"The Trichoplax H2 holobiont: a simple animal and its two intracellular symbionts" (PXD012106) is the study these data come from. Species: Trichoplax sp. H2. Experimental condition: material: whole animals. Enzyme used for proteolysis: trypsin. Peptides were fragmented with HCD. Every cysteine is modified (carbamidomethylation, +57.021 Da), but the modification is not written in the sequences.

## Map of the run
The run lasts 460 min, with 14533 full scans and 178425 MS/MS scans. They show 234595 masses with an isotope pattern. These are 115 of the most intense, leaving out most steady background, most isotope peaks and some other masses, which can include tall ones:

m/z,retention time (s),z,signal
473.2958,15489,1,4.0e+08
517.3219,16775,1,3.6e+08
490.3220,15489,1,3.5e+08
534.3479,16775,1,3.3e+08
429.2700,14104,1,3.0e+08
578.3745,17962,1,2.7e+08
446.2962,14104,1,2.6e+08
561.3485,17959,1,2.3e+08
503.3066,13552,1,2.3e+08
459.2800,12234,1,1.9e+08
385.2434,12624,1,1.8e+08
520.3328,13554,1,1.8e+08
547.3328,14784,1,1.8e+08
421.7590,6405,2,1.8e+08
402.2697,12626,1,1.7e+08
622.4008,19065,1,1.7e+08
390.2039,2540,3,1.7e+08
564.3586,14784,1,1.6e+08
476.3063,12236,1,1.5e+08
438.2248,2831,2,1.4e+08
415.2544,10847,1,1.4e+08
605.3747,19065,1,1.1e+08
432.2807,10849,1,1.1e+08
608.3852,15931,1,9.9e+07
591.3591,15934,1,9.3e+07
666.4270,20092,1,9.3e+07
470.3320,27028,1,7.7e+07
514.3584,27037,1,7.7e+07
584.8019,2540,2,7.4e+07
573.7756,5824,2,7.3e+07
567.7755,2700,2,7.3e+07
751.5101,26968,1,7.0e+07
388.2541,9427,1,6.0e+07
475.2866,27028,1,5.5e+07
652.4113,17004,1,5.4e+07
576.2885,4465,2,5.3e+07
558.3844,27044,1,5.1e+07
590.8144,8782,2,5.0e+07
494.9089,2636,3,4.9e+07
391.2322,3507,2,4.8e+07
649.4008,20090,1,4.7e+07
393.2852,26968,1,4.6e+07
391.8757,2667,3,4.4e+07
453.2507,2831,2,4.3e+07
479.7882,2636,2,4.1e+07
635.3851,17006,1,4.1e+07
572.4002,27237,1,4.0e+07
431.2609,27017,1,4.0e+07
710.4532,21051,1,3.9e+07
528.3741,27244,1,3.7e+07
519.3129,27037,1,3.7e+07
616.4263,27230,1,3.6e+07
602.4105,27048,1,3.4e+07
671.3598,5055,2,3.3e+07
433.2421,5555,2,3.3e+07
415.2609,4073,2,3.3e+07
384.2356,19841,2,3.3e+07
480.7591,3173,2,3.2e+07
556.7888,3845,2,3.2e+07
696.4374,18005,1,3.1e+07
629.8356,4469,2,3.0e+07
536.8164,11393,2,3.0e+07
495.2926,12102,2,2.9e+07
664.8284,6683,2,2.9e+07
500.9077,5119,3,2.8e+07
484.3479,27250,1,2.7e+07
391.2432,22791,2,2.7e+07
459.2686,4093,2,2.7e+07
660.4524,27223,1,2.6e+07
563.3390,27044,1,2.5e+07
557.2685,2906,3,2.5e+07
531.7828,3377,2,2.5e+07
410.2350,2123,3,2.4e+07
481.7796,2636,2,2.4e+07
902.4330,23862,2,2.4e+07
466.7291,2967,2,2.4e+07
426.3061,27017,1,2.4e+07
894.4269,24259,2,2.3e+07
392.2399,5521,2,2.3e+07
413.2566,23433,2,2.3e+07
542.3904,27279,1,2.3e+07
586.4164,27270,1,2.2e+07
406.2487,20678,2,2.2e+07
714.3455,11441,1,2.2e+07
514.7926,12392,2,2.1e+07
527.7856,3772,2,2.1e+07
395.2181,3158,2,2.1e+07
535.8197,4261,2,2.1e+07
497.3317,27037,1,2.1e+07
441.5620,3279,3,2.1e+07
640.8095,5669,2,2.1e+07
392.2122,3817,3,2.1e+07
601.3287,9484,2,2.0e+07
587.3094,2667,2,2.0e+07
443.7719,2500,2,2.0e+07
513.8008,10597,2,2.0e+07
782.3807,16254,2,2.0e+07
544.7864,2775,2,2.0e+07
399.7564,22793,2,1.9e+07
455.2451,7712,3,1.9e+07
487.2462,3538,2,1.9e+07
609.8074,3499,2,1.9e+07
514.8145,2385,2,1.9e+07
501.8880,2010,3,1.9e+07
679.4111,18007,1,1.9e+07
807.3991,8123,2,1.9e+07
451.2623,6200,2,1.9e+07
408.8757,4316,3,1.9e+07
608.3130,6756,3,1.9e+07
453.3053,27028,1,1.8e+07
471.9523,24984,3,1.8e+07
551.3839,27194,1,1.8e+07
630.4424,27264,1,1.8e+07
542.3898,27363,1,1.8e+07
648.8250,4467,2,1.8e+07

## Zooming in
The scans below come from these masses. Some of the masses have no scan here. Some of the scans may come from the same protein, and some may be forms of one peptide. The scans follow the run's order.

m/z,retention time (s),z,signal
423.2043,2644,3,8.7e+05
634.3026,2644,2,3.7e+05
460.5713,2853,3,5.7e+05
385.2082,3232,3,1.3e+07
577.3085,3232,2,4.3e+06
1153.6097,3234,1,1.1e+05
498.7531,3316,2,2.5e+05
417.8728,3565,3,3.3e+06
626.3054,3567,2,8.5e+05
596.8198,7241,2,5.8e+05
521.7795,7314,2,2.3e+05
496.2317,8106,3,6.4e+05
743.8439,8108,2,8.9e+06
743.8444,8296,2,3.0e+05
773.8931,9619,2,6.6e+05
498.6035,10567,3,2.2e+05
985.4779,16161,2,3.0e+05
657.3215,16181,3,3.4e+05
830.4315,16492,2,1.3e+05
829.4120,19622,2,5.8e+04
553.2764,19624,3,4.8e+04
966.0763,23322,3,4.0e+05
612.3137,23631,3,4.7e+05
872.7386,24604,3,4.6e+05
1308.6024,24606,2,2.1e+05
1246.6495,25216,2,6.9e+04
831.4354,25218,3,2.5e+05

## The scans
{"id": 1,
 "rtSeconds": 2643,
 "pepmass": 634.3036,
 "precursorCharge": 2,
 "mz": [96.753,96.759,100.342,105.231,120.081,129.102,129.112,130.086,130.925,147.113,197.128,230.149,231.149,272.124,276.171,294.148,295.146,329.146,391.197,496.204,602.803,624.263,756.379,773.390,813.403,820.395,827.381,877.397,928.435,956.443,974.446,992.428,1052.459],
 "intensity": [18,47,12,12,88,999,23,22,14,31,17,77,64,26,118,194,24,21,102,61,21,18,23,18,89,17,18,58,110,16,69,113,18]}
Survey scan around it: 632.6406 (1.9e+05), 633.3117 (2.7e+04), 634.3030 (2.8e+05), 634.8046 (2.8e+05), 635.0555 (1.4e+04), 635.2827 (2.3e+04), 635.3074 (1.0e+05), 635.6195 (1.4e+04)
What it could be:
  FKDGPVQSDM(ox)K [0.99]
From: Heat shock cognate protein 70 (TRIADDRAFT_38294, B3S8M5, Trichoplax adhaerens)
Labelled peaks: 120.081 -> imm. F | 129.102 -> y1-H2O | 130.086 -> y1-NH3 | 147.113 -> y1 | 230.149 -> y2-CH4SO | 276.171 -> b2 | 294.148 -> y2 | 391.197 -> b3 | 496.204 -> y4 | 624.263 -> y5 | 813.403 -> y8-CH4SO | 820.395 -> y7 | 877.397 -> y8 | 928.435 -> y9-CH4SO | 956.443 -> b9-H2O | 974.446 -> b9 | 992.428 -> y9

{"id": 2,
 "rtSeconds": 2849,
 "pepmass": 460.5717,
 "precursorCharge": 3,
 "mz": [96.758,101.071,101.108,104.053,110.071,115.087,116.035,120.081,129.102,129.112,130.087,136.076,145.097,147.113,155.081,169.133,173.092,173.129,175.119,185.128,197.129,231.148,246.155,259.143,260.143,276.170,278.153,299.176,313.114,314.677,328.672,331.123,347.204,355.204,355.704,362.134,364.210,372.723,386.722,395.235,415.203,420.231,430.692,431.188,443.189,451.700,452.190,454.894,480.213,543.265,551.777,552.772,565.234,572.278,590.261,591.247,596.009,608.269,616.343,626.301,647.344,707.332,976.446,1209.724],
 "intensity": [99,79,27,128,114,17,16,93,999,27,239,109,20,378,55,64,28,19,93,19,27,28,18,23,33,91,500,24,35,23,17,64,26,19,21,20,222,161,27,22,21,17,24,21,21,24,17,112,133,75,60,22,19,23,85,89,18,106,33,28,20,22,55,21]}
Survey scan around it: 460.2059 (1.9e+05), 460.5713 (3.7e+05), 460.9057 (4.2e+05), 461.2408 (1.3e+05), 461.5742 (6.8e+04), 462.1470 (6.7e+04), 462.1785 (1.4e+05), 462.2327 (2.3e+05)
What it could be:
  KFKDGPVQSDMK [0.99]
From: Heat shock cognate protein 70 (TRIADDRAFT_38294, B3S8M5, Trichoplax adhaerens)
Labelled peaks: 101.071 -> imm. Q | 101.108 -> a1 | 104.053 -> imm. M | 120.081 -> imm. F | 129.102 -> y1-H2O | 130.087 -> y1-NH3 | 147.113 -> y1 | 155.081 -> GP internal | 169.133 -> PV-CO internal | 197.129 -> PV internal | 259.143 -> b2-NH3 | 260.143 -> y2-H2O | 276.170 -> b2 | 278.153 -> y2 | 313.114 -> QSD-H2O internal | 328.672 -> b6-NH3²⁺ | 331.123 -> QSD internal | 386.722 -> b7²⁺ | 454.894 -> precursor-NH3³⁺ | 480.213 -> y4 | 543.265 -> b10-NH3²⁺ | 551.777 -> b10²⁺ | 552.772 -> y10²⁺ | 590.261 -> y5-H2O | 591.247 -> y5-NH3 | 608.269 -> y5 | 626.301 -> y11²⁺ | 707.332 -> y6 | 976.446 -> y9

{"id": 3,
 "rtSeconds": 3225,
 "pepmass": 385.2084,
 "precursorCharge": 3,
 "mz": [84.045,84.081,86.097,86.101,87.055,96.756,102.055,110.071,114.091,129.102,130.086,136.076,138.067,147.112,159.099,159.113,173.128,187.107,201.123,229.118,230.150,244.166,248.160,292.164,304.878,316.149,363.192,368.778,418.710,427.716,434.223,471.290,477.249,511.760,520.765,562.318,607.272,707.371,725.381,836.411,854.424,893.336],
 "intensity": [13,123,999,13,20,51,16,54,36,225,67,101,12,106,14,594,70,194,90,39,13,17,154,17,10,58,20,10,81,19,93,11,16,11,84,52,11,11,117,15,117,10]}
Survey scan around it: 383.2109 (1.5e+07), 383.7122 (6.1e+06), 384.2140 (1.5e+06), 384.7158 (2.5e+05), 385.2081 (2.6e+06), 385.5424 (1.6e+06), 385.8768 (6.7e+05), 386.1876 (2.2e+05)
What it could be:
  ISVEYKGETK [0.99]
From: Heat shock cognate protein 70 (TRIADDRAFT_38294, B3S8M5, Trichoplax adhaerens)
Labelled peaks: 84.045 -> imm. E-H2O | 84.081 -> imm. K-NH3 | 86.097 -> imm. L/I | 102.055 -> imm. E | 129.102 -> y1-H2O | 130.086 -> y1-NH3 | 136.076 -> imm. Y | 147.112 -> y1 | 159.113 -> SV-CO internal | 173.128 -> a2 | 187.107 -> SV internal | 201.123 -> b2 | 229.118 -> VE internal | 230.150 -> y2-H2O | 248.160 -> y2 | 292.164 -> YK internal | 316.149 -> SVE internal | 363.192 -> y6²⁺ | 418.710 -> y7-H2O²⁺ | 427.716 -> y7²⁺ | 434.223 -> y4 | 477.249 -> y8²⁺ | 511.760 -> y9-H2O²⁺ | 520.765 -> y9²⁺ | 562.318 -> y5 | 707.371 -> y6-H2O | 725.381 -> y6 | 836.411 -> y7-H2O | 854.424 -> y7

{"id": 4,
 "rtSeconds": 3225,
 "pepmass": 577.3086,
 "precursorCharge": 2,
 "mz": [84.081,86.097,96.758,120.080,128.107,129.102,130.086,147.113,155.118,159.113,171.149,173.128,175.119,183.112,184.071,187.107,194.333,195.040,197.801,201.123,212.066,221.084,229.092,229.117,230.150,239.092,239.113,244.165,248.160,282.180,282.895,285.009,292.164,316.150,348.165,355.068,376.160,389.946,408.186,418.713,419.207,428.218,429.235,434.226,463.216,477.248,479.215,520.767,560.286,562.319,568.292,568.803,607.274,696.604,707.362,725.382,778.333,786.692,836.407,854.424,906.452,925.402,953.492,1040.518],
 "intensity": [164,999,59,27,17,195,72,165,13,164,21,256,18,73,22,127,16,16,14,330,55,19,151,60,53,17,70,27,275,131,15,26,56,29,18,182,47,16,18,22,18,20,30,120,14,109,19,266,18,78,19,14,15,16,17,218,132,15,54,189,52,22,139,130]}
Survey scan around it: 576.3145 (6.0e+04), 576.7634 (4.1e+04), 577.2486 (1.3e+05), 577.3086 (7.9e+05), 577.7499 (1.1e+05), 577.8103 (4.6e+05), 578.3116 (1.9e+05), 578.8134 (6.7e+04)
Same neutral mass as scan 3, in a different charge state and at about the same time. Shared peaks include scan 3's y1, y2, y4, y5, y6, y7, y8²⁺ and y9²⁺.
What it could be:
  ISVEYKGETK [0.99]
From: Heat shock cognate protein 70 (TRIADDRAFT_38294, B3S8M5, Trichoplax adhaerens)
Labelled peaks: 84.081 -> imm. K-NH3 | 86.097 -> imm. L/I | 129.102 -> y1-H2O | 130.086 -> y1-NH3 | 147.113 -> y1 | 159.113 -> SV-CO internal | 173.128 -> a2 | 183.112 -> b2-H2O | 187.107 -> SV internal | 201.123 -> b2 | 229.117 -> VE internal | 230.150 -> y2-H2O | 248.160 -> y2 | 282.180 -> b3-H2O | 292.164 -> YK internal | 316.150 -> SVE internal | 418.713 -> y7-H2O²⁺ | 419.207 -> y7-NH3²⁺ | 429.235 -> b4 | 434.226 -> y4 | 477.248 -> y8²⁺ | 479.215 -> SVEY internal | 520.767 -> y9²⁺ | 562.319 -> y5 | 725.382 -> y6 | 836.407 -> y7-H2O | 854.424 -> y7 | 906.452 -> b8 | 953.492 -> y8 | 1040.518 -> y9

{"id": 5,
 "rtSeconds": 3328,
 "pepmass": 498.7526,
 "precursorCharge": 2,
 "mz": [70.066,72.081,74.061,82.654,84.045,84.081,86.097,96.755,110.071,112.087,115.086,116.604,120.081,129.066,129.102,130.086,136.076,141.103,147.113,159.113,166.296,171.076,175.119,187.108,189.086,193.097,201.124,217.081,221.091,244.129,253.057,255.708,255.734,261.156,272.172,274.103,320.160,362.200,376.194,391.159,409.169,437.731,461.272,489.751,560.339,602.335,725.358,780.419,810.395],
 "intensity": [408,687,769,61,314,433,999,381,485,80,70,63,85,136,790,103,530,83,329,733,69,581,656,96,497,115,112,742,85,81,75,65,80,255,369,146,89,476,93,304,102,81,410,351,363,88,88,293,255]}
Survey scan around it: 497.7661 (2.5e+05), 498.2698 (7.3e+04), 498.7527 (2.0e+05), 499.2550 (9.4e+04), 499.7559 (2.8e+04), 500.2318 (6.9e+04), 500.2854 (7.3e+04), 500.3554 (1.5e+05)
What it could be:
  TDGYVVTNK [0.99]
From: glutamine--tRNA ligase (TRIADDRAFT_37025, B3RIA1, Trichoplax adhaerens)
Labelled peaks: 72.081 -> imm. V | 74.061 -> a1 | 84.081 -> imm. K-NH3 | 129.102 -> y1-H2O | 130.086 -> y1-NH3 | 136.076 -> imm. Y | 147.113 -> y1 | 189.086 -> a2 | 193.097 -> GY-CO internal | 201.124 -> VT internal | 217.081 -> b2 | 221.091 -> GY internal | 244.129 -> y2-NH3 | 261.156 -> y2 | 274.103 -> b3 | 320.160 -> GYV internal | 362.200 -> y3 | 461.272 -> y4 | 489.751 -> precursor-H2O²⁺ | 560.339 -> y5 | 780.419 -> y7

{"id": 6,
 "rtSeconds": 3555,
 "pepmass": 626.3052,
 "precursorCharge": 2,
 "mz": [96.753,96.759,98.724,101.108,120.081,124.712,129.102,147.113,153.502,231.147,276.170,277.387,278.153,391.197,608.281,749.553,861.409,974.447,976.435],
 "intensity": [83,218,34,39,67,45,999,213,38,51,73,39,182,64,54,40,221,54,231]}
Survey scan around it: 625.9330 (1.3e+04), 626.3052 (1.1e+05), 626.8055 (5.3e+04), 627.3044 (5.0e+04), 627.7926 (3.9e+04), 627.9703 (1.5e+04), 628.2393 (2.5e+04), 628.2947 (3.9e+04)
Compared with scan 1, this peptide measures about 16.00 Da lighter. The peaks in common include scan 1's b2, b3, b9 and y1. Moved by the same mass: that scan's y2 to 278.153, y5 to 608.281, y8 to 861.409, y9 to 976.435.
What it could be:
  FKDGPVQSDMK [0.99]
From: Heat shock cognate protein 70 (TRIADDRAFT_38294, B3S8M5, Trichoplax adhaerens)
Labelled peaks: 101.108 -> imm. K | 120.081 -> imm. F | 129.102 -> y1-H2O | 147.113 -> y1 | 276.170 -> b2 | 278.153 -> y2 | 391.197 -> b3 | 608.281 -> y5 | 861.409 -> y8 | 974.447 -> b9 | 976.435 -> y9

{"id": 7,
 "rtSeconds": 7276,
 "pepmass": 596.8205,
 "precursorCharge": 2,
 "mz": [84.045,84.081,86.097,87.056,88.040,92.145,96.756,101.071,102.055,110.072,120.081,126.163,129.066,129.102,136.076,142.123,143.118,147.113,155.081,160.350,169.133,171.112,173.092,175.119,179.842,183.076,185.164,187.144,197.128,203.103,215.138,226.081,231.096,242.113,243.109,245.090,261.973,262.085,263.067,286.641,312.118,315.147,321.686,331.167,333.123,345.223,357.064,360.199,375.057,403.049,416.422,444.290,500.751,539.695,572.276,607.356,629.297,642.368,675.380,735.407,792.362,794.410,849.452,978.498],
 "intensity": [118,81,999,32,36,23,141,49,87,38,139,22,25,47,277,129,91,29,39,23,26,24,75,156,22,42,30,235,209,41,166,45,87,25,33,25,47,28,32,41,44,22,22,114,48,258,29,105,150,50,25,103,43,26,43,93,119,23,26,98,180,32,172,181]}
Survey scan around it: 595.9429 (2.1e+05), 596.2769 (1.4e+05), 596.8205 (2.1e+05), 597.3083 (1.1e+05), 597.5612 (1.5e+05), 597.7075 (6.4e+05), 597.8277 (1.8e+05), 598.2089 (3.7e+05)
What it could be:
  LTENQYVGLR [0.99]
From: glutamine--tRNA ligase (TRIADDRAFT_37025, B3RIA1, Trichoplax adhaerens)
Labelled peaks: 84.045 -> imm. E-H2O | 86.097 -> imm. L/I | 87.056 -> imm. N | 101.071 -> imm. Q | 102.055 -> imm. E | 136.076 -> imm. Y | 143.118 -> GL-CO internal | 171.112 -> GL internal | 175.119 -> y1 | 187.144 -> a2 | 197.128 -> b2-H2O | 203.103 -> TE-CO internal | 215.138 -> b2 | 231.096 -> TE internal | 243.109 -> NQ internal | 345.223 -> y3 | 444.290 -> y4 | 607.356 -> y5 | 735.407 -> y6 | 849.452 -> y7 | 978.498 -> y8

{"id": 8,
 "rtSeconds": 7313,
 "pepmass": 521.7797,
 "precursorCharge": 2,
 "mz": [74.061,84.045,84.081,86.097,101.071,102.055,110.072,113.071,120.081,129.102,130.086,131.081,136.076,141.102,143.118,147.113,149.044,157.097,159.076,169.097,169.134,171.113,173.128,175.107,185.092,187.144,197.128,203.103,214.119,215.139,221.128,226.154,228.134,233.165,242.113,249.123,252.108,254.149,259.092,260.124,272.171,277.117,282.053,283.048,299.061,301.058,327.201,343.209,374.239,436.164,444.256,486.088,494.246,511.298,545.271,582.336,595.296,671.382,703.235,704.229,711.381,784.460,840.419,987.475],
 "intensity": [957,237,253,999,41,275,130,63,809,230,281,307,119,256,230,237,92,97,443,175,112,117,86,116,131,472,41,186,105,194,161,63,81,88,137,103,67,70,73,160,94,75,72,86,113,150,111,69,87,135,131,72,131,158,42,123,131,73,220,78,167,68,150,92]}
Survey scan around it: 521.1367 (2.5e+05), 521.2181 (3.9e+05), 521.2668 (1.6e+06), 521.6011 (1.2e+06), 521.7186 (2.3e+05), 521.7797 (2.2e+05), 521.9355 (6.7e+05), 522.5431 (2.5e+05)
What it could be:
  EELNLTAPR [0.99]
From: glutamine--tRNA ligase (TRIADDRAFT_37025, B3RIA1, Trichoplax adhaerens)
Labelled peaks: 74.061 -> imm. T | 84.045 -> imm. E-H2O | 86.097 -> imm. L/I | 102.055 -> a1 | 214.119 -> y4-NH3²⁺ | 259.092 -> b2 | 272.171 -> y2 | 343.209 -> y3 | 444.256 -> y4 | 671.382 -> y6 | 784.460 -> y7
Apparently also in the isolation window: TGTITTFEEAHNLK (3+, m/z 521.27): 147.113 -> y1 | 159.076 -> b2 | 260.124 -> b3 | 374.239 -> y3 | 511.298 -> y4 | 582.336 -> y5 | 711.381 -> y6 | 840.419 -> y7

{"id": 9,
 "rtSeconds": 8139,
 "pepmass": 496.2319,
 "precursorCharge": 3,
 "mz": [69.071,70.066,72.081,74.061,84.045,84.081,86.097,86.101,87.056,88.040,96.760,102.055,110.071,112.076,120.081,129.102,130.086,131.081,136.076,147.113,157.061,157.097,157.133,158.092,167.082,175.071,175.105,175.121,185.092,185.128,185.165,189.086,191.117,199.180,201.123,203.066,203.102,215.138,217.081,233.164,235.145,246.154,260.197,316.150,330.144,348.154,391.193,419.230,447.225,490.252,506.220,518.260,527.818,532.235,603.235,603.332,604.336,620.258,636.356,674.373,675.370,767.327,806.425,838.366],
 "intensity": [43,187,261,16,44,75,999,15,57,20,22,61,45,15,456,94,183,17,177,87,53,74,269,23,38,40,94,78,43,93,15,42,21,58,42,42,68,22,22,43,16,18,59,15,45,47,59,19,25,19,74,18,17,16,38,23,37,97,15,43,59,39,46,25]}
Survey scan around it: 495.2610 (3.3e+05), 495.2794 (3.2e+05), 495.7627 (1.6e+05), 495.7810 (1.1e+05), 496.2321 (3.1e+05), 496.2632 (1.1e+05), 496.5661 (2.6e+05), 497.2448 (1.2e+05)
What it could be:
  TTPSYVAFNDSER [0.99]
From: Heat shock cognate protein 70 (TRIADDRAFT_38294, B3S8M5, Trichoplax adhaerens)
Labelled peaks: 70.066 -> imm. P | 72.081 -> imm. V | 74.061 -> a1 | 84.045 -> imm. E-H2O | 87.056 -> imm. N | 88.040 -> imm. D | 102.055 -> imm. E | 120.081 -> imm. F | 136.076 -> imm. Y | 158.092 -> y1-NH3 | 175.105 -> a2 | 175.121 -> y1 | 185.092 -> b2-H2O | 203.102 -> b2 | 330.144 -> PSY-H2O internal | 348.154 -> PSY internal | 391.193 -> y3 | 447.225 -> PSYV internal | 506.220 -> y4 | 518.260 -> PSYVA internal | 532.235 -> b5-H2O | 603.235 -> y5-NH3 | 620.258 -> y5 | 767.327 -> y6 | 838.366 -> y7
Apparently also in the isolation window: SDIAIDDIK (2+, m/z 495.26): 147.113 -> y1 | 203.066 -> b2 | 260.197 -> y2 | 316.150 -> b3 | 490.252 -> y4 | 603.332 -> y5 | 674.373 -> y6

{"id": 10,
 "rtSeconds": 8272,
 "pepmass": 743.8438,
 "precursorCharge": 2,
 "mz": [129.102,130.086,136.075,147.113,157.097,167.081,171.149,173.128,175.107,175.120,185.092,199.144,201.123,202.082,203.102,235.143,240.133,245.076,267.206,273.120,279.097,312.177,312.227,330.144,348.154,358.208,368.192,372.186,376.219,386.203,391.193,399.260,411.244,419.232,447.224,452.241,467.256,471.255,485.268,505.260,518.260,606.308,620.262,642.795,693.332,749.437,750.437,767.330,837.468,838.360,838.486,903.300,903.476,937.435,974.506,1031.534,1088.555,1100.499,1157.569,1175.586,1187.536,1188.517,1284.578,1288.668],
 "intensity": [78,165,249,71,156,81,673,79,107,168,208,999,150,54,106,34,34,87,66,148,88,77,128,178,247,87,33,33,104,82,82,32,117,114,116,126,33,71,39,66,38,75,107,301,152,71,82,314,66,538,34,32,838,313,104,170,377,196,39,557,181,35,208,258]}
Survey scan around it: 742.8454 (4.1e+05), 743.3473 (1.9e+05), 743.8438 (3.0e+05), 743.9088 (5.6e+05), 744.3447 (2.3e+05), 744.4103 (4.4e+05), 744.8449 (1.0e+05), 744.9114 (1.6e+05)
The same neutral mass as scan 9, at another charge, but 2 min later. Shared peaks include scan 9's b2, y1, y3, y5, y6 and y7.
What it could be:
  TTPSYVAFNDSER [0.99]
From: Heat shock cognate protein 70 (TRIADDRAFT_38294, B3S8M5, Trichoplax adhaerens)
Labelled peaks: 136.075 -> imm. Y | 175.107 -> a2 | 175.120 -> y1 | 185.092 -> b2-H2O | 203.102 -> b2 | 330.144 -> PSY-H2O internal | 348.154 -> PSY internal | 391.193 -> y3 | 447.224 -> PSYV internal | 518.260 -> PSYVA internal | 620.262 -> y5 | 642.795 -> y11²⁺ | 767.330 -> y6 | 838.360 -> y7 | 937.435 -> y8 | 1100.499 -> y9 | 1187.536 -> y10 | 1284.578 -> y11
Apparently also in the isolation window: VVLSGGAPLSTETQK (2+, m/z 743.91): 147.113 -> y1 | 199.144 -> b2 | 312.227 -> b3 | 376.219 -> y3 | 399.260 -> b4 | 505.260 -> y4 | 606.308 -> y5 | 903.476 -> y8 | 1031.534 -> y10 | 1088.555 -> y11 | 1175.586 -> y12 | 1288.668 -> y13

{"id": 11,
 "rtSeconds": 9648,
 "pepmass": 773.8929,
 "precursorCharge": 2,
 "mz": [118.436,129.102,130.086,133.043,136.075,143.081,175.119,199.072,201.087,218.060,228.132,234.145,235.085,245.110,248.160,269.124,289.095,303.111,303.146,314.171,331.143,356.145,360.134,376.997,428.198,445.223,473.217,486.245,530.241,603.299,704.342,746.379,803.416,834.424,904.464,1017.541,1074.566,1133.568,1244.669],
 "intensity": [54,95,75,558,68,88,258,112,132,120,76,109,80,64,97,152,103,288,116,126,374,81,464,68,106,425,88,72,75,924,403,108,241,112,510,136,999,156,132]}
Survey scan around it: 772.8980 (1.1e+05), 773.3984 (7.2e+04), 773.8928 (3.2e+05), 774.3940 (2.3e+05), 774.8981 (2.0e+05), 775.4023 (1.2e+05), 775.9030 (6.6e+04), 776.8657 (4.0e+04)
What it could be:
  AACGIGITVTPEETK [0.99]
From: glutamine--tRNA ligase (TRIADDRAFT_37025, B3RIA1, Trichoplax adhaerens)
Labelled peaks: 129.102 -> y1-H2O | 130.086 -> y1-NH3 | 133.043 -> imm. C(cam) | 143.081 -> b2 | 218.060 -> CG internal | 228.132 -> GIG internal | 248.160 -> y2 | 289.095 -> ACG internal | 303.111 -> b3 | 331.143 -> CGI internal | 356.145 -> PEE internal | 360.134 -> b4 | 445.223 -> a5 | 473.217 -> b5 | 530.241 -> b6 | 603.299 -> y5 | 704.342 -> y6 | 803.416 -> y7 | 904.464 -> y8 | 1017.541 -> y9 | 1074.566 -> y10 | 1244.669 -> y12

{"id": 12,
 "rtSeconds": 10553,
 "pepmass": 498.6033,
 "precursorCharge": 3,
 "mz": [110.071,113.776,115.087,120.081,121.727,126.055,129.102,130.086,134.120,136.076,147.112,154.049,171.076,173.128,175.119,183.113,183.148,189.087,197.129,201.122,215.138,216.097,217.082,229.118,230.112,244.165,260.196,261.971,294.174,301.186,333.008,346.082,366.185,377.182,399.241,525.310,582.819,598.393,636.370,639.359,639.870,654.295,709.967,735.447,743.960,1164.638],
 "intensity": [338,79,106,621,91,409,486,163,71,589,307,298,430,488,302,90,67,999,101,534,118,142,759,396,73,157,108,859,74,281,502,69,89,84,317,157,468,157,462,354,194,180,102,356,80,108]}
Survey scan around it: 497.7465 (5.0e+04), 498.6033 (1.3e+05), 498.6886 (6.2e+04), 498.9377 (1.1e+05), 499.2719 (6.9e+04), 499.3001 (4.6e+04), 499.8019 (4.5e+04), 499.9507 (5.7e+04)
What it could be:
  SEIDSQVHALLGPK [0.99]
From: glutamine--tRNA ligase (TRIADDRAFT_37025, B3RIA1, Trichoplax adhaerens)
Labelled peaks: 110.071 -> imm. H | 129.102 -> y1-H2O | 130.086 -> y1-NH3 | 147.112 -> y1 | 189.087 -> a2 | 217.082 -> b2 | 244.165 -> y2 | 301.186 -> y3 | 525.310 -> y10²⁺ | 582.819 -> y11²⁺ | 598.393 -> y6 | 639.359 -> y12²⁺ | 735.447 -> y7 | 1164.638 -> y11

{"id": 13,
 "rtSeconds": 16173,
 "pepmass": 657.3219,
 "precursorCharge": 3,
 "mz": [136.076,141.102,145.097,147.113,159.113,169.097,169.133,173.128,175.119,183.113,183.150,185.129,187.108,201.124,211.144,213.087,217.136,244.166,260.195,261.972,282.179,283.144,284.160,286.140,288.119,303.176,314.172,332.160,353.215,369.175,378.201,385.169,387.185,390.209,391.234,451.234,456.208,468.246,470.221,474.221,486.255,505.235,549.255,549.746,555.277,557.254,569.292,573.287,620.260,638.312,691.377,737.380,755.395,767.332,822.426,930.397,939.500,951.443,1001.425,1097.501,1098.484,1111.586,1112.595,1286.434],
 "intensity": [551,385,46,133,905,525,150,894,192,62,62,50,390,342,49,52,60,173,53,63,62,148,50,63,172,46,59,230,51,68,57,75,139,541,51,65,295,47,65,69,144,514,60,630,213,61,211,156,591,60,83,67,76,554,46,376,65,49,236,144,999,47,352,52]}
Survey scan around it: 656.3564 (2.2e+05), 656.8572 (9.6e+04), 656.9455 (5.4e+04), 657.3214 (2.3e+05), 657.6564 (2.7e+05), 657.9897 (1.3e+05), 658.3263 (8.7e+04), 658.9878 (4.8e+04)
What it could be:
  SVTDAVVTVPAYFN(deam)DSQR [0.99]
From: Heat shock cognate protein 70 (TRIADDRAFT_38294, B3S8M5, Trichoplax adhaerens)
Labelled peaks: 136.076 -> imm. Y | 159.113 -> a2 | 169.097 -> b2-H2O | 173.128 -> VT-CO internal | 175.119 -> y1 | 183.113 -> VT-H2O internal | 187.108 -> b2 | 201.124 -> VT internal | 286.140 -> DAV internal | 288.119 -> TDA internal | 303.176 -> y2 | 332.160 -> PAY internal | 385.169 -> b4-H2O | 387.185 -> VTDA internal | 390.209 -> y3 | 456.208 -> b5-H2O | 474.221 -> b5 | 505.235 -> y4 | 549.746 -> y9²⁺ | 555.277 -> b6-H2O | 573.287 -> b6 | 620.260 -> y5 | 755.395 -> b8-H2O | 767.332 -> y6 | 930.397 -> y7 | 1001.425 -> y8 | 1098.484 -> y9

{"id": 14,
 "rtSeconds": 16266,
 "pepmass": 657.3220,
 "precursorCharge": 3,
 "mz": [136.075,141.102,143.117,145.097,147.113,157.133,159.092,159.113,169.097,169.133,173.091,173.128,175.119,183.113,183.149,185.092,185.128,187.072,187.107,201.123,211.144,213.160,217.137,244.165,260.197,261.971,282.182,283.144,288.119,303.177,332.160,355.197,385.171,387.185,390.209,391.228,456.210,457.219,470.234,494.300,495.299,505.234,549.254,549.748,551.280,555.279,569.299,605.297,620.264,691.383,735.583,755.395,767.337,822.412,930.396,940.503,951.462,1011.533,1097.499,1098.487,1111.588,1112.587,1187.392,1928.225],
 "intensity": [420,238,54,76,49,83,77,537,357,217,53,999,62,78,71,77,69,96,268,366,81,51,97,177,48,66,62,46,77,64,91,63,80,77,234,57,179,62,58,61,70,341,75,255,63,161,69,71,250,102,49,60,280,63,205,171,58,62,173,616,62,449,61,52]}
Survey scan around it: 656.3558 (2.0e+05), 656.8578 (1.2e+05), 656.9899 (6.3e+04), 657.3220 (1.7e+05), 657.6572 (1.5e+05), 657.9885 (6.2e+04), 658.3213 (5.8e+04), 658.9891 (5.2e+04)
Same precursor as scan 13, but 2 min later. Recurring here: that scan's y2, y3, y4, y5, y6, y7, y9 and y9²⁺.
What it could be:
  SVTDAVVTVPAYFN(deam)DSQR [0.99]
From: Heat shock cognate protein 70 (TRIADDRAFT_38294, B3S8M5, Trichoplax adhaerens)
Labelled peaks: 136.075 -> imm. Y | 159.113 -> a2 | 169.097 -> b2-H2O | 173.128 -> VT-CO internal | 175.119 -> y1 | 183.113 -> VT-H2O internal | 187.072 -> DA internal | 187.107 -> b2 | 201.123 -> VT internal | 288.119 -> TDA internal | 303.177 -> y2 | 332.160 -> PAY internal | 385.171 -> b4-H2O | 387.185 -> VTDA internal | 390.209 -> y3 | 456.210 -> b5-H2O | 505.234 -> y4 | 549.748 -> y9²⁺ | 555.279 -> b6-H2O | 620.264 -> y5 | 755.395 -> b8-H2O | 767.337 -> y6 | 930.396 -> y7 | 1098.487 -> y9

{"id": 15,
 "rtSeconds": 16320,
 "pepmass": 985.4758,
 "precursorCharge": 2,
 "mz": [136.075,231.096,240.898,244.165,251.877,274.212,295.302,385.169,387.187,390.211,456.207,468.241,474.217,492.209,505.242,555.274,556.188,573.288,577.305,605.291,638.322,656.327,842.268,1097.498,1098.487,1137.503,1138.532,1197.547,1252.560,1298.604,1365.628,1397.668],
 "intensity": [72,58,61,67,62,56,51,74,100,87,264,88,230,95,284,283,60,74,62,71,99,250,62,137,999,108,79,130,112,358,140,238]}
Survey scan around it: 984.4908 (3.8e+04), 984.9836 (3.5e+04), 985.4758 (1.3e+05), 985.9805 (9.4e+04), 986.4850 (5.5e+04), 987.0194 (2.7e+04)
Same neutral mass as scan 13, in a different charge state, but 2 min later. The peaks in common include scan 13's b5, b6, y3, y4 and y9.
What it could be:
  SVTDAVVTVPAYFN(deam)DSQR [0.85]
From: Heat shock cognate protein 70 (TRIADDRAFT_38294, B3S8M5, Trichoplax adhaerens)
Labelled peaks: 136.075 -> imm. Y | 385.169 -> b4-H2O | 387.187 -> VTDA internal | 390.211 -> y3 | 456.207 -> b5-H2O | 474.217 -> b5 | 505.242 -> y4 | 555.274 -> b6-H2O | 573.288 -> b6 | 1098.487 -> y9 | 1197.547 -> y10 | 1298.604 -> y11 | 1397.668 -> y12

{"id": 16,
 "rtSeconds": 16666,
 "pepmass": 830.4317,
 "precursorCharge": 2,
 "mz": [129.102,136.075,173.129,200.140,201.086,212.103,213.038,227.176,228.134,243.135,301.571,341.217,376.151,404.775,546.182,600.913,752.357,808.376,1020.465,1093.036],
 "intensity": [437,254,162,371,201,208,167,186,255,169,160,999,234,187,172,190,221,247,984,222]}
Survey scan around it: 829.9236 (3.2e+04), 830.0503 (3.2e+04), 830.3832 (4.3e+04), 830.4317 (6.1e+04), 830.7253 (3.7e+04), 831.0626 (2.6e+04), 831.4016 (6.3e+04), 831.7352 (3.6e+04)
What it could be:
  NLILSVPDFPQDSSK [0.90]
From: glutamine--tRNA ligase (TRIADDRAFT_37025, B3RIA1, Trichoplax adhaerens)
Labelled peaks: 129.102 -> y1-H2O | 200.140 -> a2 | 227.176 -> LI internal | 228.134 -> b2 | 341.217 -> b3 | 808.376 -> y7 | 1020.465 -> y9

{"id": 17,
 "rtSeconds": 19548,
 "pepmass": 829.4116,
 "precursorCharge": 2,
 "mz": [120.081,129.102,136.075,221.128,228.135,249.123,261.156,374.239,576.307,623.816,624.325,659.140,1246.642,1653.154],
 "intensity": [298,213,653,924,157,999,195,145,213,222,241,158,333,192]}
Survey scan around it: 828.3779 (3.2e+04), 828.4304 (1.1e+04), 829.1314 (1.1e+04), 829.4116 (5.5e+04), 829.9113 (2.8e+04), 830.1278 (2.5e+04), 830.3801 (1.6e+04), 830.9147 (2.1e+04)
What it could be:
  TFYPEEISSMVLNK [0.90]
From: Heat shock cognate protein 70 (TRIADDRAFT_38294, B3S8M5, Trichoplax adhaerens)
Labelled peaks: 120.081 -> imm. F | 129.102 -> y1-H2O | 136.075 -> imm. Y | 221.128 -> a2 | 228.135 -> LN internal | 249.123 -> b2 | 261.156 -> y2 | 374.239 -> y3 | 623.816 -> y11²⁺ | 1246.642 -> y11

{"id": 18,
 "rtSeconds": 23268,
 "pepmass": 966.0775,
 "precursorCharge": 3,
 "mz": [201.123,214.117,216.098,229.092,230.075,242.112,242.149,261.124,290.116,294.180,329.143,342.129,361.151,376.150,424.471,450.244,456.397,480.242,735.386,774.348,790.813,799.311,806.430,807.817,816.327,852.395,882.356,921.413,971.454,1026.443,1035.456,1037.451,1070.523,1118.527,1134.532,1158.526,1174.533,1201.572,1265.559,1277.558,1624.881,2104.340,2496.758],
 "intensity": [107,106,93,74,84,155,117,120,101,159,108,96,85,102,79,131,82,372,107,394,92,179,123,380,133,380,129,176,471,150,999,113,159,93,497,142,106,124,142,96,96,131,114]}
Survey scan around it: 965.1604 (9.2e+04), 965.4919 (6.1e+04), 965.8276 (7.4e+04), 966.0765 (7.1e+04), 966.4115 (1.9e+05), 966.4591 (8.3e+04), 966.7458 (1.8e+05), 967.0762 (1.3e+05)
What it could be:
  STAGDTHLGGEDFDNNMVNFFM(ox)GEFK [0.90]
From: Heat shock cognate protein 70 (TRIADDRAFT_38294, B3S8M5, Trichoplax adhaerens)
Labelled peaks: 214.117 -> VN internal | 229.092 -> NN internal | 230.075 -> DN internal | 242.112 -> b3-H2O | 294.180 -> y2 | 480.242 -> y4 | 774.348 -> y6 | 807.817 -> b16-NH3²⁺ | 816.327 -> b16²⁺ | 921.413 -> y7 | 971.454 -> y8-CH4SO | 1026.443 -> b11 | 1035.456 -> y8 | 1070.523 -> y9-CH4SO | 1134.532 -> y9 | 1201.572 -> y10-CH4SO | 1265.559 -> y10

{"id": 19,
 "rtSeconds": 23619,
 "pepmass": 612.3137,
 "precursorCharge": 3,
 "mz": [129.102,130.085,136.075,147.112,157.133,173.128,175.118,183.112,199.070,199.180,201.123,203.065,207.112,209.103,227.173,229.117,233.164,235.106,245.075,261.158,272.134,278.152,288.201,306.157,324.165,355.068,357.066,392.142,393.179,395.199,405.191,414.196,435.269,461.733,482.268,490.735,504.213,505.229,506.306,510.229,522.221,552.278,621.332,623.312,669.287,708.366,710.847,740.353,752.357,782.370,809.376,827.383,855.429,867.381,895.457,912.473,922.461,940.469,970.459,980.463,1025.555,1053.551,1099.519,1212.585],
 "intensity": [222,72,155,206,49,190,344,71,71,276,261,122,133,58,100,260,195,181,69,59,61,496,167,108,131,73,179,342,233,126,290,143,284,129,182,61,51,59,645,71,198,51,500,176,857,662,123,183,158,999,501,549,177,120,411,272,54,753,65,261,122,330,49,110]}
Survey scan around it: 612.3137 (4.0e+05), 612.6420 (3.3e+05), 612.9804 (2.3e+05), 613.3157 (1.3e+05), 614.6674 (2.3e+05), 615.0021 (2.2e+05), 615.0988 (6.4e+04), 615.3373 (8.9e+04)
What it could be:
  DRPIEESLILFEDMK [0.99]
From: glutamine--tRNA ligase (TRIADDRAFT_37025, B3RIA1, Trichoplax adhaerens)
Labelled peaks: 129.102 -> y1-H2O | 130.085 -> y1-NH3 | 147.112 -> y1 | 173.128 -> SL-CO internal | 183.112 -> SL-H2O internal | 199.180 -> LI-CO internal | 201.123 -> SL internal | 227.173 -> LI internal | 233.164 -> LF-CO internal | 245.075 -> ED internal | 261.158 -> LF internal | 272.134 -> b2 | 278.152 -> y2 | 306.157 -> b5²⁺ | 392.142 -> FED internal | 393.179 -> y3 | 405.191 -> b7-H2O²⁺ | 414.196 -> b7²⁺ | 461.733 -> b8-H2O²⁺ | 482.268 -> b4 | 504.213 -> y4-H2O | 505.229 -> LFED internal | 522.221 -> y4 | 669.287 -> y5 | 740.353 -> b6 | 782.370 -> y6 | 809.376 -> b7-H2O | 827.383 -> b7 | 895.457 -> y7 | 912.473 -> a8 | 922.461 -> b8-H2O | 940.469 -> b8 | 1025.555 -> a9 | 1053.551 -> b9

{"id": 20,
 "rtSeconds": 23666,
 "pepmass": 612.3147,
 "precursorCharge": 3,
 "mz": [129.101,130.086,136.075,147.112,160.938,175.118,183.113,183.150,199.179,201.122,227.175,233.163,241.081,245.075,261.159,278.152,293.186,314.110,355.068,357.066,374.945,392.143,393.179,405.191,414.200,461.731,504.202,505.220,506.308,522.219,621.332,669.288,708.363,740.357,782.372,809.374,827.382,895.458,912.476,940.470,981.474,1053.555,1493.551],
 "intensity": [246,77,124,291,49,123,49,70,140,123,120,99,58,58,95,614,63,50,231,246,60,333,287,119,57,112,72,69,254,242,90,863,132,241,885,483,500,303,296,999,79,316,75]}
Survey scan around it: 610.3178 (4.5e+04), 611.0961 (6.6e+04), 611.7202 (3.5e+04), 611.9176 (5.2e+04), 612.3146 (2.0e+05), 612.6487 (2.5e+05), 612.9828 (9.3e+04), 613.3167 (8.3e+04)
Same precursor as scan 19. Recurring here: scan 19's b9, y1, y2, y3, y4, y5, y6 and y7.
What it could be:
  DRPIEESLILFEDMK [0.99]
From: glutamine--tRNA ligase (TRIADDRAFT_37025, B3RIA1, Trichoplax adhaerens)
Labelled peaks: 129.101 -> y1-H2O | 130.086 -> y1-NH3 | 147.112 -> y1 | 183.113 -> SL-H2O internal | 199.179 -> LI-CO internal | 201.122 -> SL internal | 227.175 -> LI internal | 233.163 -> LF-CO internal | 245.075 -> ED internal | 261.159 -> LF internal | 278.152 -> y2 | 392.143 -> FED internal | 393.179 -> y3 | 405.191 -> b7-H2O²⁺ | 414.200 -> b7²⁺ | 461.731 -> b8-H2O²⁺ | 522.219 -> y4 | 669.288 -> y5 | 740.357 -> b6 | 782.372 -> y6 | 809.374 -> b7-H2O | 827.382 -> b7 | 895.458 -> y7 | 912.476 -> a8 | 940.470 -> b8 | 1053.555 -> b9

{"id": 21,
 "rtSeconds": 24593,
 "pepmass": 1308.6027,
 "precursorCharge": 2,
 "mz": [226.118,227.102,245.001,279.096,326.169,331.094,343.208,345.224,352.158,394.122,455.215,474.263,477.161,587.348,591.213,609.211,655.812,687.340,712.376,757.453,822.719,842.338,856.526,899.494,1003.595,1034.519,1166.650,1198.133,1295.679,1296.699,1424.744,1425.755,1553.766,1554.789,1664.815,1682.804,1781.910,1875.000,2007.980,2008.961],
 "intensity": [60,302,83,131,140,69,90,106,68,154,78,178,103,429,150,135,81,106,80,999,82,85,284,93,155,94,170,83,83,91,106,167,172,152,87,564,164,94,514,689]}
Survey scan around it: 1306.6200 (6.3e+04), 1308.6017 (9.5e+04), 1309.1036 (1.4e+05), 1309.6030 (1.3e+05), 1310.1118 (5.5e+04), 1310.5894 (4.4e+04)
What it could be:
  YDDTNPEVEEEEYFVGILEAVR [0.99]
From: glutamine--tRNA ligase (TRIADDRAFT_37025, B3RIA1, Trichoplax adhaerens)
Labelled peaks: 227.102 -> PE internal | 279.096 -> b2 | 326.169 -> PEV internal | 345.224 -> y3 | 394.122 -> b3 | 474.263 -> y4 | 477.161 -> b4-H2O | 587.348 -> y5 | 591.213 -> b5-H2O | 609.211 -> b5 | 757.453 -> y7 | 856.526 -> y8 | 1003.595 -> y9 | 1166.650 -> y10 | 1295.679 -> y11 | 1424.744 -> y12 | 1425.755 -> y12 isotope | 1553.766 -> y13 | 1664.815 -> y14-H2O | 1682.804 -> y14 | 1781.910 -> y15 | 2007.980 -> y17

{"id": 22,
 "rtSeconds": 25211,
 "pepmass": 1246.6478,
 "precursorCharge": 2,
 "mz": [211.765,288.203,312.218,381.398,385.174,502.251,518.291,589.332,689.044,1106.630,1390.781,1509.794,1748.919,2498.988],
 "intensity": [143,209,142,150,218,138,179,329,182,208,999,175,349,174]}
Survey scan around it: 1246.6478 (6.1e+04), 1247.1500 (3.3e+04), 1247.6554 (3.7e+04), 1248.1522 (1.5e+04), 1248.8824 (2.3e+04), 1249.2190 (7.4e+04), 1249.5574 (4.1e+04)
What it could be:
  SLSDVEIDSGVGNLLYQIATELR [0.90]
From: glutamine--tRNA ligase (TRIADDRAFT_37025, B3RIA1, Trichoplax adhaerens)
Labelled peaks: 288.203 -> y2 | 385.174 -> b4-H2O | 502.251 -> b5 | 518.291 -> y4 | 589.332 -> y5 | 1106.630 -> y9 | 1390.781 -> y12 | 1748.919 -> y16

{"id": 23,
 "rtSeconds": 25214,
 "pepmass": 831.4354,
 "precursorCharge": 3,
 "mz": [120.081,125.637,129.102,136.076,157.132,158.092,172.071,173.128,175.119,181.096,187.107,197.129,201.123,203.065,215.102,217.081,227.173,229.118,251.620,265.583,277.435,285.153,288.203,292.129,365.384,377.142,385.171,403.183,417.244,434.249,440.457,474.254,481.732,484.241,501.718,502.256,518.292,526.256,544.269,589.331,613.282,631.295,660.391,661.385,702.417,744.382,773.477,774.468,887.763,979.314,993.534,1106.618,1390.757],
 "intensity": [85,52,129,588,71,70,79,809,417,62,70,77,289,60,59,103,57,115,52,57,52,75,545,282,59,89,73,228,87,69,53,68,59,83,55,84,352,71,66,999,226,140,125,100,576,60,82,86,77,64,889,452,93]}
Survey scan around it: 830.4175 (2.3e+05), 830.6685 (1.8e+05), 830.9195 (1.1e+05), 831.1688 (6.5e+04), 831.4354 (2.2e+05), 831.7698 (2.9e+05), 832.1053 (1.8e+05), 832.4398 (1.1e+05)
Same neutral mass as scan 22, in a different charge state and at about the same time. Shared peaks include scan 22's b5, y2, y4, y5, y9 and y12.
What it could be:
  SLSDVEIDSGVGNLLYQIATELR [0.99]
From: glutamine--tRNA ligase (TRIADDRAFT_37025, B3RIA1, Trichoplax adhaerens)
Labelled peaks: 136.076 -> imm. Y | 158.092 -> y1-NH3 | 172.071 -> GN internal | 173.128 -> a2 | 175.119 -> y1 | 187.107 -> DV-CO internal | 201.123 -> b2 | 203.065 -> SD internal | 215.102 -> DV internal | 227.173 -> LL internal | 229.118 -> VE internal | 285.153 -> GNL internal | 288.203 -> y2 | 292.129 -> YQ internal | 385.171 -> b4-H2O | 403.183 -> b4 | 417.244 -> y3 | 474.254 -> a5 | 484.241 -> b5-H2O | 502.256 -> b5 | 518.292 -> y4 | 589.331 -> y5 | 613.282 -> b6-H2O | 631.295 -> b6 | 702.417 -> y6 | 744.382 -> b7 | 993.534 -> y8 | 1106.618 -> y9 | 1390.757 -> y12

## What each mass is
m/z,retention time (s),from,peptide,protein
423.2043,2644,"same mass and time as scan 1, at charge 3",FKDGPVQSDM(ox)K,Heat shock cognate protein 70 (B3S8M5)
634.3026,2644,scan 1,FKDGPVQSDM(ox)K,Heat shock cognate protein 70 (B3S8M5)
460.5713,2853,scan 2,KFKDGPVQSDMK,Heat shock cognate protein 70 (B3S8M5)
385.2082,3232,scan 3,ISVEYKGETK,Heat shock cognate protein 70 (B3S8M5)
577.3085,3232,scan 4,ISVEYKGETK,Heat shock cognate protein 70 (B3S8M5)
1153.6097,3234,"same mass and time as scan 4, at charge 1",ISVEYKGETK,Heat shock cognate protein 70 (B3S8M5)
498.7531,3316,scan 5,TDGYVVTNK,glutamine--tRNA ligase (B3RIA1)
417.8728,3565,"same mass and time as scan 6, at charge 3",FKDGPVQSDMK,Heat shock cognate protein 70 (B3S8M5)
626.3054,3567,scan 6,FKDGPVQSDMK,Heat shock cognate protein 70 (B3S8M5)
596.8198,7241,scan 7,LTENQYVGLR,glutamine--tRNA ligase (B3RIA1)
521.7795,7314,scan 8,EELNLTAPR,glutamine--tRNA ligase (B3RIA1)
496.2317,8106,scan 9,TTPSYVAFNDSER,Heat shock cognate protein 70 (B3S8M5)
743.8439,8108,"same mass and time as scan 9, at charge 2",TTPSYVAFNDSER,Heat shock cognate protein 70 (B3S8M5)
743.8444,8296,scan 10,TTPSYVAFNDSER,Heat shock cognate protein 70 (B3S8M5)
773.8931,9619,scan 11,AACGIGITVTPEETK,glutamine--tRNA ligase (B3RIA1)
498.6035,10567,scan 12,SEIDSQVHALLGPK,glutamine--tRNA ligase (B3RIA1)
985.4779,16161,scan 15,SVTDAVVTVPAYFN(deam)DSQR,Heat shock cognate protein 70 (B3S8M5)
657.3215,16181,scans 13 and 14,SVTDAVVTVPAYFN(deam)DSQR,Heat shock cognate protein 70 (B3S8M5)
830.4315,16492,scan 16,NLILSVPDFPQDSSK,glutamine--tRNA ligase (B3RIA1)
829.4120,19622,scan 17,TFYPEEISSMVLNK,Heat shock cognate protein 70 (B3S8M5)
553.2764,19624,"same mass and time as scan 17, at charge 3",TFYPEEISSMVLNK,Heat shock cognate protein 70 (B3S8M5)
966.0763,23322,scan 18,STAGDTHLGGEDFDNNMVNFFM(ox)GEFK,Heat shock cognate protein 70 (B3S8M5)
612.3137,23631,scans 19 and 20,DRPIEESLILFEDMK,glutamine--tRNA ligase (B3RIA1)
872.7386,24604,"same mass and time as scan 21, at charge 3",YDDTNPEVEEEEYFVGILEAVR,glutamine--tRNA ligase (B3RIA1)
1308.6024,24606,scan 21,YDDTNPEVEEEEYFVGILEAVR,glutamine--tRNA ligase (B3RIA1)
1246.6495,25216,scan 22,SLSDVEIDSGVGNLLYQIATELR,glutamine--tRNA ligase (B3RIA1)
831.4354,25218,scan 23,SLSDVEIDSGVGNLLYQIATELR,glutamine--tRNA ligase (B3RIA1)

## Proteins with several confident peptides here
- Scans 1, 2, 3, 4, 6, 9, 10, 13, 14, 15, 17 and 18: 7 peptides of Heat shock cognate protein 70 (TRIADDRAFT_38294, B3S8M5, Trichoplax adhaerens). These scans cover residues 37-49, 77-88, 103-126, 138-155 and 221-246 of its 659 residues.
- Scans 5, 7, 8, 11, 12, 16, 19, 20, 21, 22 and 23: 9 peptides of glutamine--tRNA ligase (TRIADDRAFT_37025, B3RIA1, Trichoplax adhaerens). These scans cover residues 40-62, 107-121, 165-178, 223-231, 285-306, 360-374, 542-550, 570-584 and 613-622 of its 755 residues.